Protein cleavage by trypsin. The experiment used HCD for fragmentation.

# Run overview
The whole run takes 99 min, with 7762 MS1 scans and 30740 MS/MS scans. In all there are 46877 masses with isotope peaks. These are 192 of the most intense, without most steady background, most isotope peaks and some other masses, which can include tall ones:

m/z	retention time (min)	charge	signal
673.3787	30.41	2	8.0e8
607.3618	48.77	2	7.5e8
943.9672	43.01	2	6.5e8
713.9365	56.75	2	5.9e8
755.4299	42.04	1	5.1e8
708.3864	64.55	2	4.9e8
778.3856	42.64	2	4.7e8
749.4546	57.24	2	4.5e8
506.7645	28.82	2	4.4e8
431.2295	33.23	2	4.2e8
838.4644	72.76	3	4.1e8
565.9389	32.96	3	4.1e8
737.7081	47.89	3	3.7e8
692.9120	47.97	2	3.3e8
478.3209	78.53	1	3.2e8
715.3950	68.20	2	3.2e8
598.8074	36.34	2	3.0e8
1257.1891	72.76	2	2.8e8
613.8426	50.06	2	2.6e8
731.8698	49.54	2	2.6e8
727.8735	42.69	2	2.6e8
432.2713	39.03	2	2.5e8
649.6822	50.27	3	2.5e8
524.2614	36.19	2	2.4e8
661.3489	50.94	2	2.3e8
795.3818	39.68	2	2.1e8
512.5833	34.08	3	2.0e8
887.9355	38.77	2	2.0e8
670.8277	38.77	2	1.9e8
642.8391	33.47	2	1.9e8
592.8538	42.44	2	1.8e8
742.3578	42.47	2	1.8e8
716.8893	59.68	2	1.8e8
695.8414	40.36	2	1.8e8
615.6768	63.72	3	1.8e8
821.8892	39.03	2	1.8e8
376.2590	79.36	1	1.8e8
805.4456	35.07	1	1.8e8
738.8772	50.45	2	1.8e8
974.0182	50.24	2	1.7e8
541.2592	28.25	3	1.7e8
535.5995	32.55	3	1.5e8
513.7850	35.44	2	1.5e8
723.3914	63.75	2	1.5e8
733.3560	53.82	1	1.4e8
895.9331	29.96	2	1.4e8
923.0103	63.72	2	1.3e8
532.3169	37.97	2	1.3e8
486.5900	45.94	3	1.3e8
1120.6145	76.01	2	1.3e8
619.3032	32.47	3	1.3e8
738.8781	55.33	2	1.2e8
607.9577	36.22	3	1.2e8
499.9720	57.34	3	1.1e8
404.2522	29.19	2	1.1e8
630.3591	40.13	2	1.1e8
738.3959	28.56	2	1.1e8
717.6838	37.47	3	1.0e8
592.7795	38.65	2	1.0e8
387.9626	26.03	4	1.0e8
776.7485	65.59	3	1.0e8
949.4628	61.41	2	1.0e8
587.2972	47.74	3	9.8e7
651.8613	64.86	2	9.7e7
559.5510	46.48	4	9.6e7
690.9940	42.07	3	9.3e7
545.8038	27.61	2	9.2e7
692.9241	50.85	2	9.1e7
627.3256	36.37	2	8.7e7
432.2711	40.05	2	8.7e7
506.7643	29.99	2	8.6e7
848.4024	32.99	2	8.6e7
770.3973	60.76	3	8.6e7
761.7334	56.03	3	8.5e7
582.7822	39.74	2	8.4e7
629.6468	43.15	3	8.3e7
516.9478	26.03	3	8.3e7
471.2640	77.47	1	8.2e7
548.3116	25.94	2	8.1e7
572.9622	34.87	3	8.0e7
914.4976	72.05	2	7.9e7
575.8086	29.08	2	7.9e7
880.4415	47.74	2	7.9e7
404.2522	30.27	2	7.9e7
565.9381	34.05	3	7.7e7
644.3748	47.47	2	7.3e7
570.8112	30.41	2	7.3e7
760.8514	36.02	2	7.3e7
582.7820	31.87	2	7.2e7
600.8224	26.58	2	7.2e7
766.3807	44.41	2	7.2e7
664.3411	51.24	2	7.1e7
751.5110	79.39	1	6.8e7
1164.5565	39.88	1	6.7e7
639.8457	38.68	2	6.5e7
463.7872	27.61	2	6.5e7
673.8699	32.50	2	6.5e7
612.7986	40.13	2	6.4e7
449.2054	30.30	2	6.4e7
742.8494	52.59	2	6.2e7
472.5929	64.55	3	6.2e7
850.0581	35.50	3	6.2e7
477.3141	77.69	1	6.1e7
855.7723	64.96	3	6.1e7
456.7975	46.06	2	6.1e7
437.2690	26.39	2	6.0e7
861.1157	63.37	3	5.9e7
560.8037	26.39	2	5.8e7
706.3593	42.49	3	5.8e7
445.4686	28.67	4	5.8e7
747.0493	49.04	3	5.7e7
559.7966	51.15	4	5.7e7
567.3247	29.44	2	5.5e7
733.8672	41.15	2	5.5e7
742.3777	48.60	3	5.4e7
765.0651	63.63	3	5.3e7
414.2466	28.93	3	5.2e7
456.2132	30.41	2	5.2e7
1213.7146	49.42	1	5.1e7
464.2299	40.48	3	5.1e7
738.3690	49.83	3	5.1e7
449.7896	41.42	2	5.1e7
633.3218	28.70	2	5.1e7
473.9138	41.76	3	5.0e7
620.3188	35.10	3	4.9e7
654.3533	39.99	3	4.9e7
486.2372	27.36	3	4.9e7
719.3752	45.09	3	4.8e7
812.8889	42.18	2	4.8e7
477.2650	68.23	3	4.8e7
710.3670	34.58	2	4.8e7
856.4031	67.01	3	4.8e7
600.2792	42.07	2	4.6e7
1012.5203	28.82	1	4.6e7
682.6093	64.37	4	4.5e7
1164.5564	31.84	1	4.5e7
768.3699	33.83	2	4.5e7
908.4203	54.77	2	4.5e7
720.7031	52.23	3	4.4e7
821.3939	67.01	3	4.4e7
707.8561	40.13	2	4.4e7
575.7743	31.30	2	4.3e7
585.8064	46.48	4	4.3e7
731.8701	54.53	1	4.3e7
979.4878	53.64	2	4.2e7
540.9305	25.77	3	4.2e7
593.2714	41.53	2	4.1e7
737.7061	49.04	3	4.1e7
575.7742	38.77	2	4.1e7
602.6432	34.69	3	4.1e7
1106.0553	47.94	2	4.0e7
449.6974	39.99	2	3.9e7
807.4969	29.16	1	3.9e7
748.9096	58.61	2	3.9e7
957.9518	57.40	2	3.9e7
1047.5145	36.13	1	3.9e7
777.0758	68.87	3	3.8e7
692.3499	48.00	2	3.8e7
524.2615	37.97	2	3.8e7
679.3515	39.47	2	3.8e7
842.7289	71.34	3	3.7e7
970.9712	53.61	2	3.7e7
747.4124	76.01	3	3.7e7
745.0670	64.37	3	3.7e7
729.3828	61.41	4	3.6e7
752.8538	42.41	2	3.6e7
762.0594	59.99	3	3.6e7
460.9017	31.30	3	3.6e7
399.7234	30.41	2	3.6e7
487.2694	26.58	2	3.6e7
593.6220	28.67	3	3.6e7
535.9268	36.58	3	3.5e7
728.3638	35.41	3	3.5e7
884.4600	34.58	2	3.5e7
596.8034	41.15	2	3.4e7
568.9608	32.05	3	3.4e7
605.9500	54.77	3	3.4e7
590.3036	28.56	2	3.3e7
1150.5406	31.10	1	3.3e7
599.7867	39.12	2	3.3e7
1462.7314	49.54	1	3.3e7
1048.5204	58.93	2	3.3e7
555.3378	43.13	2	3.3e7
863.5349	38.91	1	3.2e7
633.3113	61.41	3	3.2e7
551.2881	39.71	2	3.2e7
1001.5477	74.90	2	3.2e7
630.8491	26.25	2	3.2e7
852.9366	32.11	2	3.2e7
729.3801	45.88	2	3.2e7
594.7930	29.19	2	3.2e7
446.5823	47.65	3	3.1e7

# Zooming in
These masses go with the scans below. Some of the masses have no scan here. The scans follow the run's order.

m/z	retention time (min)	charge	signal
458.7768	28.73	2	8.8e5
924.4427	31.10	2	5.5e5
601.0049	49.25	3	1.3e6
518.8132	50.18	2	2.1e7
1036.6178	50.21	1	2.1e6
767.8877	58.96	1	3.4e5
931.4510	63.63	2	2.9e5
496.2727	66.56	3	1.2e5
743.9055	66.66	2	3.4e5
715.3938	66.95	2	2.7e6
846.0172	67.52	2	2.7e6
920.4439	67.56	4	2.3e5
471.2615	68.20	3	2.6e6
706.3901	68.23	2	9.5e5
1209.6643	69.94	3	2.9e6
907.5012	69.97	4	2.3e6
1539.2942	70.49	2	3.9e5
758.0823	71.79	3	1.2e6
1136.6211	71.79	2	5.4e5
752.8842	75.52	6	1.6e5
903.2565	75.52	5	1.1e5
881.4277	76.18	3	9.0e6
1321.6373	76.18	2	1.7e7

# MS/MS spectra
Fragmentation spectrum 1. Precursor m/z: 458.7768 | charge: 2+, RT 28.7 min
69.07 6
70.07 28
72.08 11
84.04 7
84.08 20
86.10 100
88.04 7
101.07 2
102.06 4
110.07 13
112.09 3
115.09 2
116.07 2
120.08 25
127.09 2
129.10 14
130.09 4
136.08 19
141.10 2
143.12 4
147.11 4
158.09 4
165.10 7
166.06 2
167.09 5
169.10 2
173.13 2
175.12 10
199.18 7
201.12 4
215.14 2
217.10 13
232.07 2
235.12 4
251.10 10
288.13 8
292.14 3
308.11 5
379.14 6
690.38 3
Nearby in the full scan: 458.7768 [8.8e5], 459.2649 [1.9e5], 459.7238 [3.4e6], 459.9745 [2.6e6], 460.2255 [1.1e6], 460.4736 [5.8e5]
Shortlist: {"ILEVSSLR": 0.55}
Marked peaks:
ion	m/z
immonium L/I	86.10
immonium V	72.08
y1	175.12
immonium E-18	84.04
a2	199.18
immonium E	102.06
y1-17	158.09
immonium R-17	112.09
y6	690.38

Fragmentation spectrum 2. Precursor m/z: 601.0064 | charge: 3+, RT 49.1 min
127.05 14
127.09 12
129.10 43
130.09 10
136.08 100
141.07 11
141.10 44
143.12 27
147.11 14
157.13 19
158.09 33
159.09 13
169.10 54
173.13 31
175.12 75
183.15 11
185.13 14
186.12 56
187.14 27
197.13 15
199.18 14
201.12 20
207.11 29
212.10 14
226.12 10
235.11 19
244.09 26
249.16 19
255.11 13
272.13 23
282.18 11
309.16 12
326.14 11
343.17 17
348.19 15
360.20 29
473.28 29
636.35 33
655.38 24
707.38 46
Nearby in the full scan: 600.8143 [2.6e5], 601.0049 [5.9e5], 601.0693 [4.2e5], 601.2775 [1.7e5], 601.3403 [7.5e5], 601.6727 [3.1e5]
Shortlist: {"GDAIK(+57.02)LPAGTIAYLANR": 0.35}
Marked peaks:
ion	m/z
immonium Y	136.08
y1	175.12
int. PA	169.10
y6	707.38
int. PA-28	141.10
y5	636.35
y1-17	158.09
y3	360.20
int. AY-28	207.11
y4	473.28
b3	244.09
b6	655.38
y2-17	272.13
int. AI-28	157.13
int. AY	235.11
y3-17	343.17
int. IAY	348.19
int. AI	185.13
int. LPA	282.18
int. PAG	226.12

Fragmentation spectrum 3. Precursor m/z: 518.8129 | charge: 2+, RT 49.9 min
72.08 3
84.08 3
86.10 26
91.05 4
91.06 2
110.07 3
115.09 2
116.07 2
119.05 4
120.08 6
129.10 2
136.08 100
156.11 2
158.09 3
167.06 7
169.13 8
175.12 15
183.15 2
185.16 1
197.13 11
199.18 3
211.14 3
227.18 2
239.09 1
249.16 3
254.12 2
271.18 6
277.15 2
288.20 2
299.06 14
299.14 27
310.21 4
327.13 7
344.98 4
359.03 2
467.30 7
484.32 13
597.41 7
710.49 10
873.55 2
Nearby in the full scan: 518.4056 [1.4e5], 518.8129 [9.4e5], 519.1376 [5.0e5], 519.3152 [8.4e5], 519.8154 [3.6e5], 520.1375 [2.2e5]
Shortlist: {"YYILPVIR": 0.99}
Marked peaks:
ion	m/z
immonium Y	136.08
a2	299.14
immonium L/I	86.10
y1	175.12
y4	484.32
int. PV	197.13
y6	710.49
int. PV-28	169.13
b2	327.13
y5	597.41
y4-17	467.30
y2-17	271.18
int. LPV	310.21
int. YI-28	249.16
immonium V	72.08
y1-17	158.09
int. LP	211.14
int. IL-28	199.18
y2	288.20
y7	873.55
int. LP-28	183.15
int. IL	227.18
int. YI	277.15

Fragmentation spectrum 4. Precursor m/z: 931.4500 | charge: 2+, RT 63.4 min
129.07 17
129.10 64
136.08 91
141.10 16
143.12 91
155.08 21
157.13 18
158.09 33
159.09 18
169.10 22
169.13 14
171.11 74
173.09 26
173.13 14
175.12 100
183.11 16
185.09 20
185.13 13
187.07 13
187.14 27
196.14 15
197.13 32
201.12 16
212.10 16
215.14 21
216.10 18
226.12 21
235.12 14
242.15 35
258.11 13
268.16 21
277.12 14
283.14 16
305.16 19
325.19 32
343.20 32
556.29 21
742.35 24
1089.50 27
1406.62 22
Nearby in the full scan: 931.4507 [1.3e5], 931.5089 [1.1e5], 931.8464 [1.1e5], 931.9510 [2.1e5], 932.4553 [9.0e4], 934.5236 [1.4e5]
Shortlist: {"GIATITTDAFEGEAYFR": 0.90}
Marked peaks:
ion	m/z
y1	175.12
immonium Y	136.08
a2	143.12
b2	171.11
b3	242.15
y1-17	158.09
int. TI-18	197.13
b4-18	325.19
y9	1089.50
int. TI-28	187.14
int. AT	173.09
y6	742.35
y12	1406.62
y4	556.29
int. TI	215.14
int. AT-18	155.08
y2-17	305.16
int. IA-28	157.13
int. FE	277.12
int. DA	187.07
int. IA	185.13
int. GEA	258.11

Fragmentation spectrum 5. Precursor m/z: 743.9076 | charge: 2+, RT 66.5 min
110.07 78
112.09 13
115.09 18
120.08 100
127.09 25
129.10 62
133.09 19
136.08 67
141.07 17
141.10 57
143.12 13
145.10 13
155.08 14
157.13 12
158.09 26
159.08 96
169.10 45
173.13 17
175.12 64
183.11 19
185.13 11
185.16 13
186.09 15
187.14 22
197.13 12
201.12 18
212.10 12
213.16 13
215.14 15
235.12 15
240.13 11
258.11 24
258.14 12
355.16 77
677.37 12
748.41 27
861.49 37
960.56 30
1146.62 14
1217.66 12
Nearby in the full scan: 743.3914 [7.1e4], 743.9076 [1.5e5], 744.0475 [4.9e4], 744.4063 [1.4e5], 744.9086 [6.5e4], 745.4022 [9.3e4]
Shortlist: {"ATPAE(+57.02)VLANAFGLR": 0.90}
Marked peaks:
ion	m/z
immonium F	120.08
int. PAE(+57.02)	355.16
y1	175.12
y8	861.49
y9	960.56
y7	748.41
y1-17	158.09
b2-18	155.08
y10	1146.62
a2	145.10
immonium R-17	112.09
y11	1217.66
y6	677.37

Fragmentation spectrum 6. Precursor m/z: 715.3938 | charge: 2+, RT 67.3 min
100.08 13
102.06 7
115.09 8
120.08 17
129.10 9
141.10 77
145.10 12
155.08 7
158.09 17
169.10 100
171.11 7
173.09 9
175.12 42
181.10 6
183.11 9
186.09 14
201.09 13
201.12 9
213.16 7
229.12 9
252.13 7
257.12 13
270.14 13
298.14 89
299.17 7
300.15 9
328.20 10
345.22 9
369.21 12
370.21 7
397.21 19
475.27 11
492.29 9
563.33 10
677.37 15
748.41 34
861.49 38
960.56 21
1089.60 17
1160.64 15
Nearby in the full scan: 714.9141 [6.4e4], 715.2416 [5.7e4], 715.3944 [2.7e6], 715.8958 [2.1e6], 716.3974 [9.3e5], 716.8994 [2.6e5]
Against scan 5, the neutral mass is about 57.03 Da lighter. Recurring here: that scan's y1, y6, y7, y8 and y9. Moved by the same mass: that scan's y10 to 1089.60, y11 to 1160.64.
Shortlist: {"ATPAEVLANAFGLR": 0.99}
Marked peaks:
ion	m/z
int. PA	169.10
int. PAE	298.14
int. PA-28	141.10
y1	175.12
y8	861.49
y7	748.41
y9	960.56
int. PAEV	397.21
immonium F	120.08
y1-17	158.09
y10	1089.60
y11	1160.64
y6	677.37
int. AN	186.09
int. AE	201.09
int. ANA	257.12
b3	270.14
a2	145.10
y4-17	475.27
y3-17	328.20
y5	563.33
int. AEV	300.15
int. EV-28	201.12
int. EV	229.12
y3	345.22
b2	173.09
y4	492.29
int. LAN	299.17
int. VL	213.16
immonium E	102.06
b3-18	252.13
b2-18	155.08
int. LANA	370.21
int. GL	171.11

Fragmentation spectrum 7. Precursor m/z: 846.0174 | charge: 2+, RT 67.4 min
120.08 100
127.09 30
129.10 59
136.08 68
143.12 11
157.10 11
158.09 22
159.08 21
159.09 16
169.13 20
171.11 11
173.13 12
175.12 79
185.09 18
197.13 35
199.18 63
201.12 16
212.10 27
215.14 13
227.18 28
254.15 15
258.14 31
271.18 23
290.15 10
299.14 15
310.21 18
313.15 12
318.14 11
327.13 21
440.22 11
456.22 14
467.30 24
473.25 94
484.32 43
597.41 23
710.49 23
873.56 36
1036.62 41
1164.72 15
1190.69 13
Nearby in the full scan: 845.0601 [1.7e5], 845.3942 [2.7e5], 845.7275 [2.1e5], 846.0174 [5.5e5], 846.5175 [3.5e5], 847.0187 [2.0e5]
Against scan 3, this peptide measures about 654.41 Da heavier. Recurring here: that scan's y1, y4, y5, y6 and y7.
Shortlist: {"LITGVK(+43.01)YYILPVIR": 0.75, "(+43.01)-LITGVKYYILPVIR": 0.05}
Marked peaks for the first candidate:
ion	m/z
y1	175.12
immonium Y	136.08
a2	199.18
int. GV-28	129.10
y4	484.32
y8	1036.62
y7	873.56
int. PV	197.13
int. TGV	258.14
b2	227.18
y4-17	467.30
y5	597.41
y2-17	271.18
y6	710.49
y1-17	158.09
int. TG	159.08
int. YY	327.13
int. PV-28	169.13
b3-18	310.21
int. YY-28	299.14
int. IT	215.14
b10-17	1190.69
int. GV	157.10
int. YYI	440.22

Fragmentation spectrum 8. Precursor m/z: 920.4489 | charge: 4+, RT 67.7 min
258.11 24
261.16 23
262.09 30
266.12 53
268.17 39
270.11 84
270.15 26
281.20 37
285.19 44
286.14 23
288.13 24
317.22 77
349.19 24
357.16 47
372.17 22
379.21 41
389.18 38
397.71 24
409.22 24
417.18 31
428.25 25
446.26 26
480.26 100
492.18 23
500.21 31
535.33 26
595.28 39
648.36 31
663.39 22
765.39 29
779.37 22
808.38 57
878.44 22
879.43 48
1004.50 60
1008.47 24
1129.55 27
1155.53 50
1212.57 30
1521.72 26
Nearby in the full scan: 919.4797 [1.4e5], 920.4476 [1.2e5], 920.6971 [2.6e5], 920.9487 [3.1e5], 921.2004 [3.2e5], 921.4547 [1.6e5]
Shortlist: {"(+43.01)-IKLHQFC(+57.02)SDTWTILFSHPGDFTPVC(+57.02)TTELGK": 0.30, "IK(+43.01)LHQFC(+57.02)SDTWTILFSHPGDFTPVC(+57.02)TTELGK": 0.05}
Marked peaks for the first candidate:
ion	m/z
int. PGD	270.11
y3	317.22
y9	1004.50
y7	808.38
b9-17	1155.53
int. PVC(+57.02)	357.16
b2	285.19
int. LHQ	379.21
b2-17	268.17
int. TWT	389.18
int. PGDF	417.18
b4	535.33
y4	446.26
y14	1521.72
y4-18	428.25
int. C(+57.02)TTE	492.18
int. FSH	372.17
b5	663.39

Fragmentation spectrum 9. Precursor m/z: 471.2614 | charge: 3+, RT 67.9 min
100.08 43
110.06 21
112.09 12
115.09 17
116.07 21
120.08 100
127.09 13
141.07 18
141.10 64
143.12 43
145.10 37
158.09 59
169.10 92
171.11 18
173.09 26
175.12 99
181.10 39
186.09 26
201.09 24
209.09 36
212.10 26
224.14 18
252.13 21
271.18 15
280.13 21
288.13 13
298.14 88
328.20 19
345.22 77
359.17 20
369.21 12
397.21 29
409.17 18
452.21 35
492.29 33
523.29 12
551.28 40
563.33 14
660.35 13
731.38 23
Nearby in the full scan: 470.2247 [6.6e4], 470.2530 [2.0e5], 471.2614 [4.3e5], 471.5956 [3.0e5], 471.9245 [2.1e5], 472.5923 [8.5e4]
Compared with scan 6, this peptide measures about 18.01 Da lighter. Recurring here: scan 6's b2, y1, y3, y4 and y5.
Shortlist: {"ATPAE(-18.01)VLANAFGLR": 0.80, "AT(-18.01)PAEVLANAFGLR": 0.10}
Marked peaks for the first candidate:
ion	m/z
immonium F	120.08
y1	175.12
int. PA	169.10
y3	345.22
int. PA-28	141.10
y1-17	158.09
int. GL-28	143.12
b6	551.28
a2	145.10
b5	452.21
y4	492.29
int. AN	186.09
b2	173.09
y7-17	731.38
int. PAE(-18.01)	280.13
b3-18	252.13
y3-17	328.20
int. GL	171.11
y2-17	271.18
y5	563.33
y6-17	660.35
a6	523.29
immonium R-17	112.09

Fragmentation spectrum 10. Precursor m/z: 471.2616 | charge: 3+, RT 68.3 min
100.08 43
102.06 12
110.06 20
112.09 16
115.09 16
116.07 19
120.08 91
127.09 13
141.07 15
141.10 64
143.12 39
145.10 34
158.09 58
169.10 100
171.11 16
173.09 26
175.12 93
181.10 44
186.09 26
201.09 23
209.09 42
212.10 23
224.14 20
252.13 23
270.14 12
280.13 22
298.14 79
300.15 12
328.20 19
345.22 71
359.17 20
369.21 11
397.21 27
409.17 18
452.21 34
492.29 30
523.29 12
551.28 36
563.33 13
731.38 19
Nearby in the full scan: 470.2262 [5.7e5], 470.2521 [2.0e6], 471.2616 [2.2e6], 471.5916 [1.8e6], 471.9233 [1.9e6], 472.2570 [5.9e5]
Against scan 6, the neutral mass is about 18.01 Da lighter. The peaks in common include that scan's b2, b3, y1, y3, y4 and y5.
Shortlist: {"ATPAE(-18.01)VLANAFGLR": 0.85}
Marked peaks:
ion	m/z
int. PA	169.10
y1	175.12
immonium F	120.08
y3	345.22
int. PA-28	141.10
y1-17	158.09
int. GL-28	143.12
b6	551.28
b5	452.21
a2	145.10
y4	492.29
b2	173.09
int. AN	186.09
b3-18	252.13
int. PAE(-18.01)	280.13
y7-17	731.38
y3-17	328.20
immonium R-17	112.09
int. GL	171.11
y5	563.33
a6	523.29
b3	270.14

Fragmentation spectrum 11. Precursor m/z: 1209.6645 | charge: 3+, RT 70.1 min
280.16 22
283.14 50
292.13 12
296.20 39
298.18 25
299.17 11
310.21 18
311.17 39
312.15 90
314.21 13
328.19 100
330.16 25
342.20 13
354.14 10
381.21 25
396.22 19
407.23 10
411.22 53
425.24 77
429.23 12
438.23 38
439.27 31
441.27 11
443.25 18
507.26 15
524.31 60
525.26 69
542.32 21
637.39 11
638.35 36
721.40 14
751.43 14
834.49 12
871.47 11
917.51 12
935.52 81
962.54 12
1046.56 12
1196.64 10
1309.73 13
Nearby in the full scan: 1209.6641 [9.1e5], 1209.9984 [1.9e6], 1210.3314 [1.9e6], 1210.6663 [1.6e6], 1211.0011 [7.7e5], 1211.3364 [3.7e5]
Shortlist: {"VLDLTIPVNKPGQLQSFLLSGTQNQPSLLSGFSK": 0.90}
Marked peaks:
ion	m/z
b3	328.19
int. DLT-18	312.15
y9	935.52
y5	525.26
b5-18	524.31
y8-17(2+)	411.22
int. PGQ	283.14
int. LLS-18	296.20
int. PVN	311.17
y4	438.23
y6	638.35
int. PSL	298.18
y3	381.21
int. DLT	330.16
int. PSL-18	280.16
b5	542.32
int. IPV	310.21
int. LDLT	443.25
y5-18	507.26
y7	751.43
int. LLS	314.21
int. LDL	342.20
y10-17	1046.56
y9-18	917.51
int. SGF	292.13
int. GQL	299.17
b4	441.27
b6-18	637.39

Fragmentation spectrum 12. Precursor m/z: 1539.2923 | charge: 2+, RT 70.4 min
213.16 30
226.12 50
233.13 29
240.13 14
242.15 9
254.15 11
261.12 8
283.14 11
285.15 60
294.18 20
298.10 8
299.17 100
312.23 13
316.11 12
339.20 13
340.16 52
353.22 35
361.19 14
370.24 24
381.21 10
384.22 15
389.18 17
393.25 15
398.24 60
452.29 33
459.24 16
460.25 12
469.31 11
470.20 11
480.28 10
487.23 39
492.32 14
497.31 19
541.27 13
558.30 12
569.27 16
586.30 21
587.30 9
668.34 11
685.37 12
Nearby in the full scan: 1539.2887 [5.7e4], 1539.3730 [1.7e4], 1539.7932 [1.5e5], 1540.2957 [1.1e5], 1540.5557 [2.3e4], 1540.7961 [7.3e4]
Shortlist: {"GQLVVVPQNFVVAEQAGEEEGLEYVVFK": 0.60}
Marked peaks:
ion	m/z
b3	299.17
b4	398.24
int. PQN	340.16
int. PQNF	487.23
a4	370.24
y2	294.18
b5	497.31
y3	393.25
int. NFV	361.19
y4	492.32
int. LVV	312.23
int. PQNFVV	685.37
int. GEE	316.11
a5	469.31
b5-17	480.28
b4-17	381.21
int. GEE-18	298.10

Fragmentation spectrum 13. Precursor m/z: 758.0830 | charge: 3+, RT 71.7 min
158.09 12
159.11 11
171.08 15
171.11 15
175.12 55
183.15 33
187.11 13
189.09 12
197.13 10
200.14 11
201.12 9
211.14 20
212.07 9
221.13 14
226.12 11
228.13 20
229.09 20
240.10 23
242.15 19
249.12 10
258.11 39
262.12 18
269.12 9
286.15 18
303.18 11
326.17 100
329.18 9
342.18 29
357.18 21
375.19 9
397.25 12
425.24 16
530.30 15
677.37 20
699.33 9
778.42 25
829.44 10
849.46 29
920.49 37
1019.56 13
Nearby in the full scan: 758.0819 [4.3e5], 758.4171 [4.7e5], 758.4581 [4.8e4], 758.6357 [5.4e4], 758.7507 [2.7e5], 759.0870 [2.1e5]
Shortlist: {"TSSVINNLPLDVVAATFNLQR": 0.99}
Marked peaks:
ion	m/z
int. PLD	326.17
y1	175.12
b3-18	258.11
y8	920.49
int. LP-28	183.15
y7	849.46
int. INN	342.18
y6	778.42
b4-18	357.18
y5	677.37
int. NN	229.09
int. IN	228.13
int. LP	211.14
int. LQ	242.15
int. FN	262.12
y2-17	286.15
int. PLDV	425.24
y4	530.30
int. VA	171.11
b2-18	171.08
int. TF-28	221.13
int. SV	187.11
y9	1019.56
b2	189.09
y1-17	158.09
int. IN-28	200.14
y2	303.18
int. SV-28	159.11
int. TF	249.12
b8	829.44
b4	375.19
b7-17	699.33

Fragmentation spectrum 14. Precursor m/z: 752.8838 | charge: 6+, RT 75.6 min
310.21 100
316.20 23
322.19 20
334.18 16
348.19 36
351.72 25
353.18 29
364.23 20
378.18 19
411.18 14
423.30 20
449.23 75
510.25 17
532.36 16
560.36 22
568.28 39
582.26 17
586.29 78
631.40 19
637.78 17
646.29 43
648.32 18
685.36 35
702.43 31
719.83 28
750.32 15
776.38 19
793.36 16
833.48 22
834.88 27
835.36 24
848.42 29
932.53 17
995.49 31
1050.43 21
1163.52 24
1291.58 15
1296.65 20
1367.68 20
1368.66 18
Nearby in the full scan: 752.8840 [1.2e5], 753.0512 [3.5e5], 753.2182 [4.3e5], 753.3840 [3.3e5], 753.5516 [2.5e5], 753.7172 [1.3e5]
Shortlist: {"DGQNTPHYHLQFFTLEPNSVFLPVLLHAAMVFYVHTGSGK": 0.90}
Marked peaks:
ion	m/z
int. LPV	310.21
y6	586.29
y5	449.23
b11(2+)	646.29
y6-18	568.28
y4	348.19
y7	685.36
y9	995.49
y8	848.42
b12(2+)	719.83
b14-18(2+)	834.88
b14-17(2+)	835.36
b10	1163.52
int. PVLLH	560.36
b9	1050.43
y12	1296.65
int. LLH	364.23
int. LPVL	423.30
y13	1367.68
int. LHA	322.19
int. PVLLHA	631.40
int. PHYHLQ	776.38
int. PHYHL	648.32
b11-17(2+)	637.78
b10(2+)	582.26
b13(2+)	793.36
y7-18(2+)	334.18
b7	750.32
b11	1291.58
int. HAAM	411.18

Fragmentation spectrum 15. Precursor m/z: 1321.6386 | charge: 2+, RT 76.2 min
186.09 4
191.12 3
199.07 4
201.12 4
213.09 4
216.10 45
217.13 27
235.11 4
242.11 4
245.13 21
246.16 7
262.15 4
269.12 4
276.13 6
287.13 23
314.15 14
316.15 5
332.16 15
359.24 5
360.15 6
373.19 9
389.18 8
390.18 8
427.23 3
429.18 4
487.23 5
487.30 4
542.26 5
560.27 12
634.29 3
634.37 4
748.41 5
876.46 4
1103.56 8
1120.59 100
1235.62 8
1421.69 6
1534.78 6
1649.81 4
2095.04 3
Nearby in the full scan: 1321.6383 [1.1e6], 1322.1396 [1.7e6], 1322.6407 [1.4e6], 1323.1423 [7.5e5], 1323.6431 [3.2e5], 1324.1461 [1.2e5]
Shortlist: {"TNAFDPFSLDLWDPFQNFQLAR": 0.99}
Marked peaks:
ion	m/z
y9	1120.59
b2	216.10
int. PF-28	217.13
b3	287.13
int. PF	245.13
int. PFS	332.16
int. PFS-18	314.15
int. PFSLD	560.27
int. PFQ	373.19
int. FQN	390.18
y10	1235.62
y9-17	1103.56
y2	246.16
y12	1534.78
int. FDP	360.15
y11	1421.69
int. FQ	276.13
y3	359.24
y6	748.41
int. PFQN	487.23
y4	487.30
y13	1649.81
int. DP	213.09
b3-18	269.12
y7	876.46
int. FS	235.11
y5	634.37
b2-17	199.07
int. SL	201.12
int. NA	186.09
int. PFQNF	634.29

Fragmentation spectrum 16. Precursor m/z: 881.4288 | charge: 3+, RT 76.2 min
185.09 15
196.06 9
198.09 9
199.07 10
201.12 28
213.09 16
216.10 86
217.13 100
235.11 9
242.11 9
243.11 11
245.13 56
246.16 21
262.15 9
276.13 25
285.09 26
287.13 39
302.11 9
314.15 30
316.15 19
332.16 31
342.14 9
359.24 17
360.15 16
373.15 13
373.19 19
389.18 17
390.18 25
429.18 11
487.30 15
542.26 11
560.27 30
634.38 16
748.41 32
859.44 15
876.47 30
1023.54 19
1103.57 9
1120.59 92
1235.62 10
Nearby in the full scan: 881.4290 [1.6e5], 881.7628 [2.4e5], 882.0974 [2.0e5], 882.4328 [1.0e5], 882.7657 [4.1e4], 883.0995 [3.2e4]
Same neutral mass as scan 15, at another charge and at about the same time. The peaks in common include that scan's b3, y2, y3, y4, y6, y7, y9 and y10.
Shortlist: {"TNAFDPFSLDLWDPFQNFQLAR": 0.99}
Marked peaks:
ion	m/z
int. PF-28	217.13
y9	1120.59
b2	216.10
int. PF	245.13
b3	287.13
y6	748.41
int. PFS	332.16
int. PFS-18	314.15
int. PFSLD	560.27
y7	876.47
int. SL	201.12
int. FQN	390.18
int. FQ	276.13
y2	246.16
y8	1023.54
int. SLD	316.15
int. PFQ	373.19
y3	359.24
int. DP	213.09
int. FDP	360.15
y7-17	859.44
y4	487.30
int. DP-28	185.09
int. QN	243.11
y10	1235.62
b2-17	199.07
int. WD	302.11
int. FS	235.11
y9-17	1103.57
b2-18	198.09

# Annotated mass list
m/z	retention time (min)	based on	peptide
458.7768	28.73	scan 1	ILEVSSLR (uncertain)
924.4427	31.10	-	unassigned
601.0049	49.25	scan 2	GDAIK(+57.02)LPAGTIAYLANR (only a guess)
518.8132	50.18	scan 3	YYILPVIR
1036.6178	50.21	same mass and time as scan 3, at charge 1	YYILPVIR
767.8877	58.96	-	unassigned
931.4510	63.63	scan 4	GIATITTDAFEGEAYFR
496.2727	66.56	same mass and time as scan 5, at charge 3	ATPAE(+57.02)VLANAFGLR
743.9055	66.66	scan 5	ATPAE(+57.02)VLANAFGLR
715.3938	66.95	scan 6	ATPAEVLANAFGLR
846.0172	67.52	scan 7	LITGVK(+43.01)YYILPVIR (site uncertain)
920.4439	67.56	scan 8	(+43.01)-IKLHQFC(+57.02)SDTWTILFSHPGDFTPVC(+57.02)TTELGK (only a guess)
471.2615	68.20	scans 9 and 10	ATPAE(-18.01)VLANAFGLR
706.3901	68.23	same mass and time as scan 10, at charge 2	ATPAE(-18.01)VLANAFGLR
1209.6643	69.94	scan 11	VLDLTIPVNKPGQLQSFLLSGTQNQPSLLSGFSK
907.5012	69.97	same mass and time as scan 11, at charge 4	VLDLTIPVNKPGQLQSFLLSGTQNQPSLLSGFSK
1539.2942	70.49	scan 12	GQLVVVPQNFVVAEQAGEEEGLEYVVFK (uncertain)
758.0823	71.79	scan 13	TSSVINNLPLDVVAATFNLQR
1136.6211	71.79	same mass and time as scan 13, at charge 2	TSSVINNLPLDVVAATFNLQR
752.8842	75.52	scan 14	DGQNTPHYHLQFFTLEPNSVFLPVLLHAAMVFYVHTGSGK
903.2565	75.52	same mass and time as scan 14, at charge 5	DGQNTPHYHLQFFTLEPNSVFLPVLLHAAMVFYVHTGSGK
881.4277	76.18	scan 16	TNAFDPFSLDLWDPFQNFQLAR
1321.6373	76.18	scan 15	TNAFDPFSLDLWDPFQNFQLAR